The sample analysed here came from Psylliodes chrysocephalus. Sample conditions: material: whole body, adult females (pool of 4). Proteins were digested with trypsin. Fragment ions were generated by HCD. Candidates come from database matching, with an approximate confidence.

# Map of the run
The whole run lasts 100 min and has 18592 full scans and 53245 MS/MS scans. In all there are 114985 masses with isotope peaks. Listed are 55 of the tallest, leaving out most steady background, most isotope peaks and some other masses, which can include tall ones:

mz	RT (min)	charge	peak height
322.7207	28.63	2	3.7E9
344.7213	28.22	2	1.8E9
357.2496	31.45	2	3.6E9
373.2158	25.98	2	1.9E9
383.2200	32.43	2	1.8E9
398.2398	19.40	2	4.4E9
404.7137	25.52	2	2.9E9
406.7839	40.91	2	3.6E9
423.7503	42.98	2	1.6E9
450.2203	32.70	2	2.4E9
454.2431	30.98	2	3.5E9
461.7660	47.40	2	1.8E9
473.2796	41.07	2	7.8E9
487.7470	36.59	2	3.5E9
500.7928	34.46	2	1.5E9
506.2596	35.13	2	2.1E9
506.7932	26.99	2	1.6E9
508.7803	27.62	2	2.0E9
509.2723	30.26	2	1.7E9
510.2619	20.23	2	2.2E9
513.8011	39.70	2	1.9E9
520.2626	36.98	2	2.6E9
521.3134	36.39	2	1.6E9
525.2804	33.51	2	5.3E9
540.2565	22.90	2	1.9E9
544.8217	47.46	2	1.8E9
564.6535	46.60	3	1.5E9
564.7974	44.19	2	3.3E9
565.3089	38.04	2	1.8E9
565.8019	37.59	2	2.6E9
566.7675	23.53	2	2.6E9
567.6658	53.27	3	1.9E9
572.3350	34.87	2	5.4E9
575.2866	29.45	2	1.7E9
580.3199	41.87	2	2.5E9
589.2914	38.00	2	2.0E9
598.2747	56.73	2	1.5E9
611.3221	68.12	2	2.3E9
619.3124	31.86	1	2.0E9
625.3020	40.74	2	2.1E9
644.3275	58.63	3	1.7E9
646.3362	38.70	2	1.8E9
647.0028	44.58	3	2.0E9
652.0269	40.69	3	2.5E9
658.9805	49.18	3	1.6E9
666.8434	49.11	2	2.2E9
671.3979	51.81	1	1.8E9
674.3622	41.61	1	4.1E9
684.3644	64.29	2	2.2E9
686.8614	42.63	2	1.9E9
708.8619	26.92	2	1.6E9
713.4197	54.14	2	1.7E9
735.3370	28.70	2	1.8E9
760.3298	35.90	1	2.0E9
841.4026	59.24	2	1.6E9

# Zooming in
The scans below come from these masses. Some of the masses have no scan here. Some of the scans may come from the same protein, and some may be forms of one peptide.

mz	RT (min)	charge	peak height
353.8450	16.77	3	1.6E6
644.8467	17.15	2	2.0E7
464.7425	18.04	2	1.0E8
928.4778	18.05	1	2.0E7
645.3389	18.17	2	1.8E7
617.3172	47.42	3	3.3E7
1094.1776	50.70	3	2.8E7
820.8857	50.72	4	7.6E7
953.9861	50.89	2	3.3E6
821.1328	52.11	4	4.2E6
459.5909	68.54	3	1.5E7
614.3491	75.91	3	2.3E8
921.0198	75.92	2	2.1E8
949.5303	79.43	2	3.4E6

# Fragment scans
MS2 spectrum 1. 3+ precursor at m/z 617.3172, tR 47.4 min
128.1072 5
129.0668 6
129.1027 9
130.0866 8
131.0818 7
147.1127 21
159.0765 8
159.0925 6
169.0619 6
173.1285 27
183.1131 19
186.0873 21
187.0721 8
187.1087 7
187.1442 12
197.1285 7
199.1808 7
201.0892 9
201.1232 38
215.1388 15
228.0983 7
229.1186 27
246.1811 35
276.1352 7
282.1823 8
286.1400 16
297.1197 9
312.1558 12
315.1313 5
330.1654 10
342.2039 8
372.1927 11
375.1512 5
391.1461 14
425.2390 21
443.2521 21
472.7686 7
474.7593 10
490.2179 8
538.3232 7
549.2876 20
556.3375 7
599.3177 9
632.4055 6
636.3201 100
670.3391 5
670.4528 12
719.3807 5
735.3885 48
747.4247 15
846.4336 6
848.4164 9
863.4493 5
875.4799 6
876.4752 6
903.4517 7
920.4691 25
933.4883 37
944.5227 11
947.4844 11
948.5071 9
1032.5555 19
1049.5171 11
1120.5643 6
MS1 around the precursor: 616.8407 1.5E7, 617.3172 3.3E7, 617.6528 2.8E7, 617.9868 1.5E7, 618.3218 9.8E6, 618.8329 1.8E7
Annotated peaks: 147.1127 (y1+ +K) | 246.1811 (y2+ +V) | 549.2876 (y5+ +STD) | 636.3201 (y6+ +S) | 735.3885 (y7+ +V) | 863.4493 (y8+ +Q) | 920.4691 (y9+ +G) | 1049.5171 (y10+ +E) | 1120.5643 (y11+ +A) | 229.1186 (b2+ +ID) | 342.2039 (b3+ +I) | 443.2521 (b4+ +T) | 556.3375 (b5+ +L) | 129.1027 (y1-H2O+) | 130.0866 (y1-NH3+) | 903.4517 (y9-NH3+) | 425.2390 (b4-H2O+) | 538.3232 (b5-H2O+) | 201.1232 (a2+) | 131.0818 (internal SA-CO) | 159.0765 (internal SA) | 169.0619 (internal EG-H2O) | 186.0873 (internal GQ) | 187.0721 (internal EG) | 187.1087 (internal VS) | 187.1442 (internal IT-CO) | 197.1285 (internal IT-H2O) | 201.0892 (internal AE) | 215.1388 (internal IT) | 297.1197 (internal EGQ-H2O) | 312.1558 (internal DIT-H2O) | 315.1313 (internal EGQ) | 330.1654 (internal DIT) | 375.1512 (internal SSAE) | 391.1461 (internal SSTD)
Putative peptide: IDITLSSAEGQVSSTDVK
Confidence: near certain, 99%
Other contenders: -

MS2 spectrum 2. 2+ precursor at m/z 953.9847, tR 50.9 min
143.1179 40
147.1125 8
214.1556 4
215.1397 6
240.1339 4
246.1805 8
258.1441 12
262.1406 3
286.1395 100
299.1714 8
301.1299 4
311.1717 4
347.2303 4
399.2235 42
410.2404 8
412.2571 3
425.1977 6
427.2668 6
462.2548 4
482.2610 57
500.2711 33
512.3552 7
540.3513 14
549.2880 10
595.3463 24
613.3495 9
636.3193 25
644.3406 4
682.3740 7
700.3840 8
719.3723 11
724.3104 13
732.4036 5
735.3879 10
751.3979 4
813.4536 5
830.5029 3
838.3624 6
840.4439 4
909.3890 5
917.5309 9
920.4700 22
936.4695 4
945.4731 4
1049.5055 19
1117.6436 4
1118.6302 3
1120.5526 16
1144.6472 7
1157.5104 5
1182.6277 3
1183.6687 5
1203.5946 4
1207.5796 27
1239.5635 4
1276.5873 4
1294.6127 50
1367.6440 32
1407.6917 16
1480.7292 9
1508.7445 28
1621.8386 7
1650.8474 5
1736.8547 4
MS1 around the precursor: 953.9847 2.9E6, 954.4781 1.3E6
Against scan 1, this peptide measures about 57.03 Da heavier. Shared peaks include scan 1's y1+, y2+, y5+, y6+, y7+, y9+, y10+ and y11+. Moved by the same mass: that scan's b2+ to 286.1395, b3+ to 399.2235, b4+ to 500.2711, b5+ to 613.3495.
Annotated peaks: 147.1125 (y1+ +K) | 246.1805 (y2+ +V) | 462.2548 (y4+ +TD) | 549.2880 (y5+ +S) | 636.3193 (y6+ +S) | 735.3879 (y7+ +V) | 920.4700 (y9+ +GQ) | 1049.5055 (y10+ +E) | 1120.5526 (y11+ +A) | 1207.5796 (y12+ +S) | 1294.6127 (y13+ +S) | 1407.6917 (y14+ +L) | 1508.7445 (y15+ +T) | 1621.8386 (y16+ +I) | 1736.8547 (y17+ +D) | 286.1395 (b2+ +[Carbamidomethyl]-ID) | 399.2235 (b3+ +I) | 500.2711 (b4+ +T) | 613.3495 (b5+ +L) | 700.3840 (b6+ +S) | 482.2610 (b4-H2O+) | 595.3463 (b5-H2O+) | 682.3740 (b6-H2O+) | 840.4439 (b8-H2O+) | 143.1179 (a1+) | 258.1441 (a2+) | 945.4731 (prec-NH3++) | 215.1397 (internal IT)
Putative peptide: [Carbamidomethyl]-IDITLSSAEGQVSSTDVK
Confidence: very likely, 90%
Other contenders: -

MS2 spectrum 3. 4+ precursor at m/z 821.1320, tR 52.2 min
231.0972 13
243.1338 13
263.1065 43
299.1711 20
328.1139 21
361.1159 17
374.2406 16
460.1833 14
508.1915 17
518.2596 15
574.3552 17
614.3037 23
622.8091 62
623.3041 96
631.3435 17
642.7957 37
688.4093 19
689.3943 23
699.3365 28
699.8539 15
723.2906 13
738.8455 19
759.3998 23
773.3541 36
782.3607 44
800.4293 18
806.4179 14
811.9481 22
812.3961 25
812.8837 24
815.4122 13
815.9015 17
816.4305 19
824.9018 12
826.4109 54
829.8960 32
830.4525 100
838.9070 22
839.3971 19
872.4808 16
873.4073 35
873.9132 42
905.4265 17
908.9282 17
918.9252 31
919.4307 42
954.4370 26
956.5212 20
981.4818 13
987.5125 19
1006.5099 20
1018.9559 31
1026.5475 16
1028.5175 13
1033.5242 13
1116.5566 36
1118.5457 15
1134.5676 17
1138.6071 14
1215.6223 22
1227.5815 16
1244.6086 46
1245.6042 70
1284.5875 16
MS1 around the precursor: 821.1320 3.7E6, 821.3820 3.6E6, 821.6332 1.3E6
Annotated peaks: 374.2406 (y3+ +NIK) | 574.3552 (y5+ +SL) | 689.3943 (y6+ +N[Deamidated]) | 1033.5242 (y9+ +DTQ) | 1245.6042 (y11+ +PD) | 623.3041 (y11++) | 299.1711 (b3+ +AVQ) | 738.8455 (b13++) | 782.3607 (b14++ +S) | 838.9070 (b15++ +I) | 918.9252 (b16++ +C[Carbamidomethyl]) | 954.4370 (b17++ +A) | 1018.9559 (b18++ +E) | 800.4293 (y7-NH3+) | 1227.5815 (y11-H2O+) | 614.3037 (y11-H2O++) | 773.3541 (b14-H2O++) | 829.8960 (b15-H2O++) | 328.1139 (internal PDD) | 361.1159 (internal C[Carbamidomethyl]AE) | 919.4307 (b16++ M+1)
Putative peptide: AVQLNFHDGHLEDSIC[Carbamidomethyl]AEPDDTQN[Deamidated]SLNIK
Confidence: likely, 65%
Other contenders: AVQLNFHDGHLEDSIC[Carbamidomethyl]AEPDDTQ[Deamidated]NSLNIK (long shot, 20%); none of these (long shot, 15%)

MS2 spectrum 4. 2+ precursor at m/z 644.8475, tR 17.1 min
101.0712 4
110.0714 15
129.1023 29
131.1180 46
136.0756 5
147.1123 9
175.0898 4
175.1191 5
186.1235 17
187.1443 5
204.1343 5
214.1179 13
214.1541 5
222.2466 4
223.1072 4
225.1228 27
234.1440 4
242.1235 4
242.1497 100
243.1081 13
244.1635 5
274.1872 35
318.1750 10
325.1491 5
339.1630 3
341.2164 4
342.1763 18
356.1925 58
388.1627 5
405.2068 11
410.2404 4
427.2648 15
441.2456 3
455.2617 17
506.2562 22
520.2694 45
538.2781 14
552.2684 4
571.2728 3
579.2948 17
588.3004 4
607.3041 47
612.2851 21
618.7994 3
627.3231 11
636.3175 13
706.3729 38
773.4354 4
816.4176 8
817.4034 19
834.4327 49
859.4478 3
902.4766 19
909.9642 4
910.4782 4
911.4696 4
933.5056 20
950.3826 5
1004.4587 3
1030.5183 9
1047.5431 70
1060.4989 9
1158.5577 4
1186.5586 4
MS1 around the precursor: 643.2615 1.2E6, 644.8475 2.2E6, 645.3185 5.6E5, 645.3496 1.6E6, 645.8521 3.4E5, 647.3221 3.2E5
Annotated peaks: 147.1123 (y1+ +K) | 204.1343 (y2+ +G) | 318.1750 (y3+ +N) | 405.2068 (y4+ +S) | 506.2562 (y5+ +T) | 607.3041 (y6+ +T) | 706.3729 (y7+ +V) | 834.4327 (y8+ +Q) | 933.5056 (y9+ +V) | 1047.5431 (y10+ +N) | 588.3004 (y11++ +Q) | 242.1497 (b2+ +LQ) | 356.1925 (b3+ +N) | 455.2617 (b4+ +V) | 129.1023 (y1-H2O+) | 186.1235 (y2-H2O+) | 816.4176 (y8-H2O+) | 817.4034 (y8-NH3+) | 1030.5183 (y10-NH3+) | 579.2948 (y11-H2O++) | 225.1228 (b2-NH3+) | 339.1630 (b3-NH3+) | 214.1541 (a2+) | 427.2648 (a4+) | 214.1179 (internal NV) | 243.1081 (internal QN) | 342.1763 (internal QNV) | 441.2456 (internal NVQV) | 101.0712 (immonium Q)
Putative peptide: LQNVQVTTSNGK
Confidence: near certain, 99%
Other contenders: -

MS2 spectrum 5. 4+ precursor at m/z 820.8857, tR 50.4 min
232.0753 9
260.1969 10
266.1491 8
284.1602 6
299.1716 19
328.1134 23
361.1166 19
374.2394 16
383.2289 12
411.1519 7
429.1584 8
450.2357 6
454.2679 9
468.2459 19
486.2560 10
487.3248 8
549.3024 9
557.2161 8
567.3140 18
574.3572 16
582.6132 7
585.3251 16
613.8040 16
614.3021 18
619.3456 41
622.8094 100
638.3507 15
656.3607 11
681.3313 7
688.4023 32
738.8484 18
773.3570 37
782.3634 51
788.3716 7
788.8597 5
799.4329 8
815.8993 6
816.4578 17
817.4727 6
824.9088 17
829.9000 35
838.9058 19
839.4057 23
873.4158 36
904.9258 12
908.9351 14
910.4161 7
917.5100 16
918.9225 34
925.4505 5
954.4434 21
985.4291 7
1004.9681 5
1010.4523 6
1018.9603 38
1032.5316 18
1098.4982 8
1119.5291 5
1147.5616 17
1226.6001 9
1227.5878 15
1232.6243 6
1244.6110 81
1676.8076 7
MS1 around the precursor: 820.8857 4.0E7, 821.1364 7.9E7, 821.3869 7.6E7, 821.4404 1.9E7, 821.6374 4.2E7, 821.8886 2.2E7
Annotated peaks: 260.1969 (y2+ +IK) | 374.2394 (y3+ +N) | 487.3248 (y4+ +L) | 574.3572 (y5+ +S) | 688.4023 (y6+ +N) | 816.4578 (y7+ +Q) | 917.5100 (y8+ +T) | 1032.5316 (y9+ +D) | 1147.5616 (y10+ +D) | 1244.6110 (y11+ +P) | 622.8094 (y11++) | 299.1716 (b3+ +AVQ) | 925.4505 (b8+) | 1119.5291 (b10+ +GH) | 1232.6243 (b11+ +L) | 681.3313 (b12++ +E) | 738.8484 (b13++ +D) | 782.3634 (b14++ +S) | 1676.8076 (b15+ +I) | 838.9058 (b15++) | 918.9225 (b16++ +C[Carbamidomethyl]) | 954.4434 (b17++ +A) | 1018.9603 (b18++ +E) | 799.4329 (y7-NH3+) | 1226.6001 (y11-H2O+) | 1227.5878 (y11-NH3+) | 613.8040 (y11-H2O++) | 614.3021 (y11-NH3++) | 773.3570 (b14-H2O++) | 829.9000 (b15-H2O++) | 910.4161 (b16-NH3++) | 1010.4523 (b18-NH3++) | 232.0753 (internal C[Carbamidomethyl]A) | 328.1134 (internal PDD) | 361.1166 (internal C[Carbamidomethyl]AE) | 429.1584 (internal PDDT) | 839.4057 (b15++ M+1)
Putative peptide: AVQLNFHDGHLEDSIC[Carbamidomethyl]AEPDDTQNSLNIK
Confidence: near certain, 99%
Other contenders: -

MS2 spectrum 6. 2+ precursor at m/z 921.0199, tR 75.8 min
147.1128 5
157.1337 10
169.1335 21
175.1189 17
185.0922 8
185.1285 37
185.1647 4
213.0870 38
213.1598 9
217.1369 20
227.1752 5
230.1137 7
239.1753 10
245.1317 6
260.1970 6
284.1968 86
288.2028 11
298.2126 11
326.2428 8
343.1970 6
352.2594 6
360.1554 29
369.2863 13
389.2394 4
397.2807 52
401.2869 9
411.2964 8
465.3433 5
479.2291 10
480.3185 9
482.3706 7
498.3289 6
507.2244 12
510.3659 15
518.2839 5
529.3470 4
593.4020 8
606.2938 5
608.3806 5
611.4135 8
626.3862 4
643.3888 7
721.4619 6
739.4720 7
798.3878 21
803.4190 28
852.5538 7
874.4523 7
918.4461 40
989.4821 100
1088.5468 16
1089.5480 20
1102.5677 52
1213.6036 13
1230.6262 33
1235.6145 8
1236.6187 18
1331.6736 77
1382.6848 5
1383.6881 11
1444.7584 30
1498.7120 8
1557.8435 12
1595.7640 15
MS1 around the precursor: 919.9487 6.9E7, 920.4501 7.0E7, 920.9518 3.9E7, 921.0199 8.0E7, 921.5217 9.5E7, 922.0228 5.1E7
Annotated peaks: 175.1189 (y1+ +R) | 288.2028 (y2+ +L) | 401.2869 (y3+ +L) | 529.3470 (y4+ +Q) | 643.3888 (y5+ +N) | 803.4190 (y6+ +C[Carbamidomethyl]) | 918.4461 (y7+ +D) | 989.4821 (y8+ +A) | 1102.5677 (y9+ +L) | 1230.6262 (y10+ +Q) | 1331.6736 (y11+ +T) | 1444.7584 (y12+ +L) | 1557.8435 (y13+ +L) | 185.1285 (b2+ +AL) | 284.1968 (b3+ +V) | 397.2807 (b4+ +L) | 510.3659 (b5+ +L) | 611.4135 (b6+ +T) | 739.4720 (b7+ +Q) | 852.5538 (b8+ +L) | 1213.6036 (y10-NH3+) | 593.4020 (b6-H2O+) | 721.4619 (b7-H2O+) | 157.1337 (a2+) | 369.2863 (a4+) | 482.3706 (a5+) | 185.1647 (internal LV-CO) | 213.1598 (internal LV) | 227.1752 (internal LL) | 230.1137 (internal TQ) | 326.2428 (internal LVL) | 343.1970 (internal LTQ)
Putative peptide: ALVLLTQLADC[Carbamidomethyl]NQLLR
Confidence: near certain, 99%
Other contenders: -
Probable second peptide in the scan: LMPDFFVDENLEEIK [z=2] - 147.1128 (y1+) | 245.1317 (b2+) | 260.1970 (y2+) | 389.2394 (y3+) | 518.2839 (y4+) | 874.4523 (y7+) | 1088.5468 (y9+) | 1235.6145 (y10+) | 1382.6848 (y11+)

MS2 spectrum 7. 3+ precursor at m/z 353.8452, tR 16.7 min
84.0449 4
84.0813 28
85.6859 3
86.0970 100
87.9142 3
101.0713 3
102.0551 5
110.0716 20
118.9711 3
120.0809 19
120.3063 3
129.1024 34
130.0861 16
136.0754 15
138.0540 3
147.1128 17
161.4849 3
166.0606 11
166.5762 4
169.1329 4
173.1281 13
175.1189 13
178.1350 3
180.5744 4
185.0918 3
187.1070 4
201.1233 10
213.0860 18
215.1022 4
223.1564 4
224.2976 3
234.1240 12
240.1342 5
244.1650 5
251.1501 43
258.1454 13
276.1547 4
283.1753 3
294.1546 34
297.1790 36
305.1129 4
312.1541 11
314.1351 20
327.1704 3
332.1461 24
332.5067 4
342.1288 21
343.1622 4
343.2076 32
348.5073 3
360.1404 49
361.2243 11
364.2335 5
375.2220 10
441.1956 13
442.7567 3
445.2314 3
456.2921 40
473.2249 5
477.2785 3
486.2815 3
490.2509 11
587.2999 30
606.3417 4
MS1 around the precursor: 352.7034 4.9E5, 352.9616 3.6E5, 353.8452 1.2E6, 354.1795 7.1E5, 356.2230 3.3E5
Annotated peaks: 147.1128 (y1+ +K) | 276.1547 (y2+ +E) | 375.2220 (y3+ +V) | 490.2509 (y4+ +D) | 587.2999 (y5+ +P) | 294.1546 (y5++) | 166.0606 (b1+ +[Formyl]-H) | 360.1404 (b3+ +GH) | 180.5744 (b3++) | 473.2249 (b4+ +I) | 129.1024 (y1-H2O+) | 130.0861 (y1-NH3+) | 258.1454 (y2-H2O+) | 342.1288 (b3-H2O+) | 332.1461 (a3+) | 445.2314 (a4+) | 185.0918 (internal PD-CO) | 187.1070 (internal DV-CO) | 213.0860 (internal PD) | 215.1022 (internal DV) | 223.1564 (internal HI-CO) | 251.1501 (internal HI) | 312.1541 (internal PDV) | 441.1956 (internal PDVE) | 84.0449 (immonium E-H2O) | 84.0813 (immonium K-NH3) | 86.0970 (immonium L/I) | 102.0551 (immonium E) | 110.0716 (immonium H)
Putative peptide: [Formyl]-HGHIPDVEK
Confidence: likely, 75%
Other contenders: none of these (long shot, 25%)

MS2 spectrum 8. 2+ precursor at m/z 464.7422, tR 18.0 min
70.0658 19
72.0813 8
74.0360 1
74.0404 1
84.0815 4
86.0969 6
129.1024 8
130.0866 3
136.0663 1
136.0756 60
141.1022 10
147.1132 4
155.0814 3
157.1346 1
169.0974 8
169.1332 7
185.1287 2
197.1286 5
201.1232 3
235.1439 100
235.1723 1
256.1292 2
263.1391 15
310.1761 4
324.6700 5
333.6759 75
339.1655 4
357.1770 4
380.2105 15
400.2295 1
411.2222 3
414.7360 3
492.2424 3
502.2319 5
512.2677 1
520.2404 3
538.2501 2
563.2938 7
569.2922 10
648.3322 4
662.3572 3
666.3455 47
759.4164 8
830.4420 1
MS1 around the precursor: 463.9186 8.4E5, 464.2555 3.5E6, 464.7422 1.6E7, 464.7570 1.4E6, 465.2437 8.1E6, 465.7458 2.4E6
Annotated peaks: 147.1132 (y1+ +K) | 310.1761 (y2+ +Y) | 411.2222 (y3+ +T) | 512.2677 (y4+ +T) | 569.2922 (y5+ +G) | 666.3455 (y6+ +P) | 333.6759 (y6++) | 263.1391 (b2+ +YV) | 129.1024 (y1-H2O+) | 130.0866 (y1-NH3+) | 648.3322 (y6-H2O+) | 324.6700 (y6-H2O++) | 235.1439 (a2+) | 155.0814 (internal PG) | 169.1332 (internal VP-CO) | 197.1286 (internal VP) | 256.1292 (internal PGT) | 357.1770 (internal PGTT) | 520.2404 (internal PGTTY) | 70.0658 (immonium P) | 72.0813 (immonium V) | 84.0815 (immonium K-NH3) | 136.0756 (immonium Y)
Putative peptide: YVPGTTYK
Confidence: near certain, 99%
Other contenders: -

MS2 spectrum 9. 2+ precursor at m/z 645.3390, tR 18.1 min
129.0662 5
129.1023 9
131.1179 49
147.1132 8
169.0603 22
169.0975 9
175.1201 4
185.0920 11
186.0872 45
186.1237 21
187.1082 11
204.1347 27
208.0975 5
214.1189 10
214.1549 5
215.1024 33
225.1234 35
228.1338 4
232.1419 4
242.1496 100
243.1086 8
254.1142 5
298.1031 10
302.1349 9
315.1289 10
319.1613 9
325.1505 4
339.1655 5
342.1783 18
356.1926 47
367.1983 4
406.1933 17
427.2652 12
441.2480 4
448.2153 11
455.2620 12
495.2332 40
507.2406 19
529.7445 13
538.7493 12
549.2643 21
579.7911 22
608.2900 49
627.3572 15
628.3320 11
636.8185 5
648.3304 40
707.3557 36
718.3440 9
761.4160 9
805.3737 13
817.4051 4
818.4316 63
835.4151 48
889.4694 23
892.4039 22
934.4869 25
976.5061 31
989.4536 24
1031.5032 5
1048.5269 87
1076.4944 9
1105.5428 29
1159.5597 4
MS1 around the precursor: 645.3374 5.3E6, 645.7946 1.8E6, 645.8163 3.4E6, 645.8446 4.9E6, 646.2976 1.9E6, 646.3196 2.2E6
Relative to scan 4, this peptide measures about 0.98 Da heavier. The peaks in common include scan 4's b2+, b3+, b4+, y1+ and y2+. Shifted by that mass: that scan's y3+ to 319.1613, y4+ to 406.1933, y5+ to 507.2406, y6+ to 608.2900, y7+ to 707.3557.
Annotated peaks: 147.1132 (y1+ +K) | 204.1347 (y2+ +G) | 319.1613 (y3+ +N[Deamidated]) | 406.1933 (y4+ +S) | 507.2406 (y5+ +T) | 608.2900 (y6+ +T) | 707.3557 (y7+ +V) | 835.4151 (y8+ +Q) | 934.4869 (y9+ +V) | 1048.5269 (y10+ +N) | 242.1496 (b2+ +LQ) | 356.1926 (b3+ +N) | 455.2620 (b4+ +V) | 129.1023 (y1-H2O+) | 186.1237 (y2-H2O+) | 187.1082 (y2-NH3+) | 302.1349 (y3-NH3+) | 817.4051 (y8-H2O+) | 1031.5032 (y10-NH3+) | 1159.5597 (y11-NH3+) | 579.7911 (y11-H2O++) | 225.1234 (b2-NH3+) | 339.1655 (b3-NH3+) | 214.1549 (a2+) | 427.2652 (a4+) | 214.1189 (internal NV) | 228.1338 (internal VQ) | 243.1086 (internal QN) | 342.1783 (internal QNV) | 441.2480 (internal NVQV)
Putative peptide: LQNVQVTTSN[Deamidated]GK
Confidence: near certain, 99%
Other contenders: -

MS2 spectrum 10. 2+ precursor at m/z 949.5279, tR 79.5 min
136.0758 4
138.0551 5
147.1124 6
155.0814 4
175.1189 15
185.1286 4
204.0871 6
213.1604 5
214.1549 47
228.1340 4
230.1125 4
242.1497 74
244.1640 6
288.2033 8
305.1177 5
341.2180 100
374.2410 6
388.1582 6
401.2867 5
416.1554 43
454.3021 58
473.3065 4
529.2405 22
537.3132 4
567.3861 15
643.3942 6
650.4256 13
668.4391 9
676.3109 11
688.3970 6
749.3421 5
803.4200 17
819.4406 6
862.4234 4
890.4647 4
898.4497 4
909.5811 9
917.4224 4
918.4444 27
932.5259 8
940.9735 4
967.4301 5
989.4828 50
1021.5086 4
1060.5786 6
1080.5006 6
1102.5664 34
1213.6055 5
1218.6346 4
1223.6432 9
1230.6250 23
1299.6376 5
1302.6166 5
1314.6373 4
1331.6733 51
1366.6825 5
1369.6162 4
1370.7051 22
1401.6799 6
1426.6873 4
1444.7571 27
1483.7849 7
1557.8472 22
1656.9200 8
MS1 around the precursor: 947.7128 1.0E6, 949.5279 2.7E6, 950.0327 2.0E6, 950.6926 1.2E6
Relative to scan 6, the neutral mass is about 57.02 Da heavier. Recurring here: that scan's y6+, y7+, y8+, y9+, y10+, y11+, y12+ and y13+. Moved by the same mass: that scan's b2+ to 242.1497, b3+ to 341.2180, b4+ to 454.3021, b5+ to 567.3861, b6+ to 668.4391.
Annotated peaks: 175.1189 (y1+ +R) | 288.2033 (y2+ +L) | 401.2867 (y3+ +L) | 643.3942 (y5+ +NQ) | 803.4200 (y6+ +C[Carbamidomethyl]) | 918.4444 (y7+ +D) | 989.4828 (y8+ +A) | 1102.5664 (y9+ +L) | 1230.6250 (y10+ +Q) | 1331.6733 (y11+ +T) | 1444.7571 (y12+ +L) | 1557.8472 (y13+ +L) | 1656.9200 (y14+ +V) | 242.1497 (b2+ +[Carbamidomethyl]-AL) | 341.2180 (b3+ +V) | 454.3021 (b4+ +L) | 567.3861 (b5+ +L) | 668.4391 (b6+ +T) | 909.5811 (b8+ +QL) | 1213.6055 (y10-NH3+) | 1314.6373 (y11-NH3+) | 650.4256 (b6-H2O+) | 214.1549 (a2+) | 185.1286 (internal LA) | 213.1604 (internal LV) | 230.1125 (internal TQ)
Putative peptide: [Carbamidomethyl]-ALVLLTQLADC[Carbamidomethyl]NQLLR
Confidence: likely, 70%
Other contenders: none of these (long shot, 30%)

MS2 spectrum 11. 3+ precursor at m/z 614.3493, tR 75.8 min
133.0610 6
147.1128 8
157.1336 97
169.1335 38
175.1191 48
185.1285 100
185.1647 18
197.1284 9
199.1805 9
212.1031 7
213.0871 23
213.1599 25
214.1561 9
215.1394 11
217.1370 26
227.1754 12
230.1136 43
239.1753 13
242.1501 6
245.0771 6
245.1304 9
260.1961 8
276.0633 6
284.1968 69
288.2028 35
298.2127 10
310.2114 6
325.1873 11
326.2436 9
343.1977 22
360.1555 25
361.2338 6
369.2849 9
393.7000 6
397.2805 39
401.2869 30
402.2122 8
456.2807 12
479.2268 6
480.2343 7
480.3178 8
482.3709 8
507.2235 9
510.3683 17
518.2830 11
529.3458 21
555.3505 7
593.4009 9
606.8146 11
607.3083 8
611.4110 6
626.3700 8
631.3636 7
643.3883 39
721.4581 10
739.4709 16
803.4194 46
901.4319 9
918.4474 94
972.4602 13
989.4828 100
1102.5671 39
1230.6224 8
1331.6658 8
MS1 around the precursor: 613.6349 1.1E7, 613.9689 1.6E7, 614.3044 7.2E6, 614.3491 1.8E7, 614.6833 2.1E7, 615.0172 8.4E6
Same neutral mass as scan 6, at another charge and at about the same time. Shared peaks include that scan's y4+, y5+, y6+, y7+, y8+, y9+, y10+ and y11+.
Annotated peaks: 175.1191 (y1+ +R) | 288.2028 (y2+ +L) | 401.2869 (y3+ +L) | 529.3458 (y4+ +Q) | 643.3883 (y5+ +N) | 803.4194 (y6+ +C[Carbamidomethyl]) | 402.2122 (y6++) | 918.4474 (y7+ +D) | 989.4828 (y8+ +A) | 1102.5671 (y9+ +L) | 1230.6224 (y10+ +Q) | 1331.6658 (y11+ +T) | 185.1285 (b2+ +AL) | 284.1968 (b3+ +V) | 397.2805 (b4+ +L) | 510.3683 (b5+ +L) | 611.4110 (b6+ +T) | 739.4709 (b7+ +Q) | 393.7000 (y6-NH3++) | 972.4602 (y8-NH3+) | 606.8146 (y10-H2O++) | 607.3083 (y10-NH3++) | 593.4009 (b6-H2O+) | 721.4581 (b7-H2O+) | 157.1336 (a2+) | 369.2849 (a4+) | 482.3709 (a5+) | 185.1647 (internal LV-CO) | 197.1284 (internal LT-H2O) | 199.1805 (internal LL-CO) | 212.1031 (internal TQ-H2O) | 213.1599 (internal LV) | 214.1561 (internal QL-CO) | 215.1394 (internal LT) | 227.1754 (internal LL) | 230.1136 (internal TQ) | 242.1501 (internal QL) | 276.0633 (internal DC[Carbamidomethyl]) | 325.1873 (internal LTQ-H2O) | 326.2436 (internal LVL) | 343.1977 (internal LTQ) | 456.2807 (internal LLTQ)
Putative peptide: ALVLLTQLADC[Carbamidomethyl]NQLLR
Confidence: near certain, 99%
Other contenders: -

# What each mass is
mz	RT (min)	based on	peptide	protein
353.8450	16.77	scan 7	[Formyl]-HGHIPDVEK (uncertain)	Apolipophorin (A0A9P0CET2), if the peptide is right
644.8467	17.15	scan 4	LQNVQVTTSNGK	Apolipophorin (A0A9P0CET2)
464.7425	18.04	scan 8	YVPGTTYK	Apolipophorin (A0A9P0CET2)
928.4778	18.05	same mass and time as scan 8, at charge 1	YVPGTTYK	Apolipophorin (A0A9P0CET2)
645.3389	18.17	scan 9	LQNVQVTTSN[Deamidated]GK	Apolipophorin (A0A9P0CET2)
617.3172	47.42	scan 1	IDITLSSAEGQVSSTDVK	Apolipophorin (A0A9P0CET2)
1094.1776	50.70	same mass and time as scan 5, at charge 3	AVQLNFHDGHLEDSIC[Carbamidomethyl]AEPDDTQNSLNIK	Apolipophorin (A0A9P0CET2)
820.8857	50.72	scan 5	AVQLNFHDGHLEDSIC[Carbamidomethyl]AEPDDTQNSLNIK	Apolipophorin (A0A9P0CET2)
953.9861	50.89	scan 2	[Carbamidomethyl]-IDITLSSAEGQVSSTDVK	Apolipophorin (A0A9P0CET2)
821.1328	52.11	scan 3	AVQLNFHDGHLEDSIC[Carbamidomethyl]AEPDDTQN[Deamidated]SLNIK (site uncertain)	Apolipophorin (A0A9P0CET2)
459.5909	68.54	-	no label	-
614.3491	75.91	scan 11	ALVLLTQLADC[Carbamidomethyl]NQLLR	Apolipophorin (A0A9P0CET2)
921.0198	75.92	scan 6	ALVLLTQLADC[Carbamidomethyl]NQLLR	Apolipophorin (A0A9P0CET2)
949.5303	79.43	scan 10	[Carbamidomethyl]-ALVLLTQLADC[Carbamidomethyl]NQLLR (uncertain)	Apolipophorin (A0A9P0CET2), if the peptide is right

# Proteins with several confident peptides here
- Scans 1, 2, 3, 4, 5, 6, 8, 9 and 11: 5 peptides of Apolipophorin (PSYICH_LOCUS3168, A0A9P0CET2). These scans cover residues 41-48, 55-100 and 111-139 of its 3356 residues. Scans 7 and 10 may belong here too.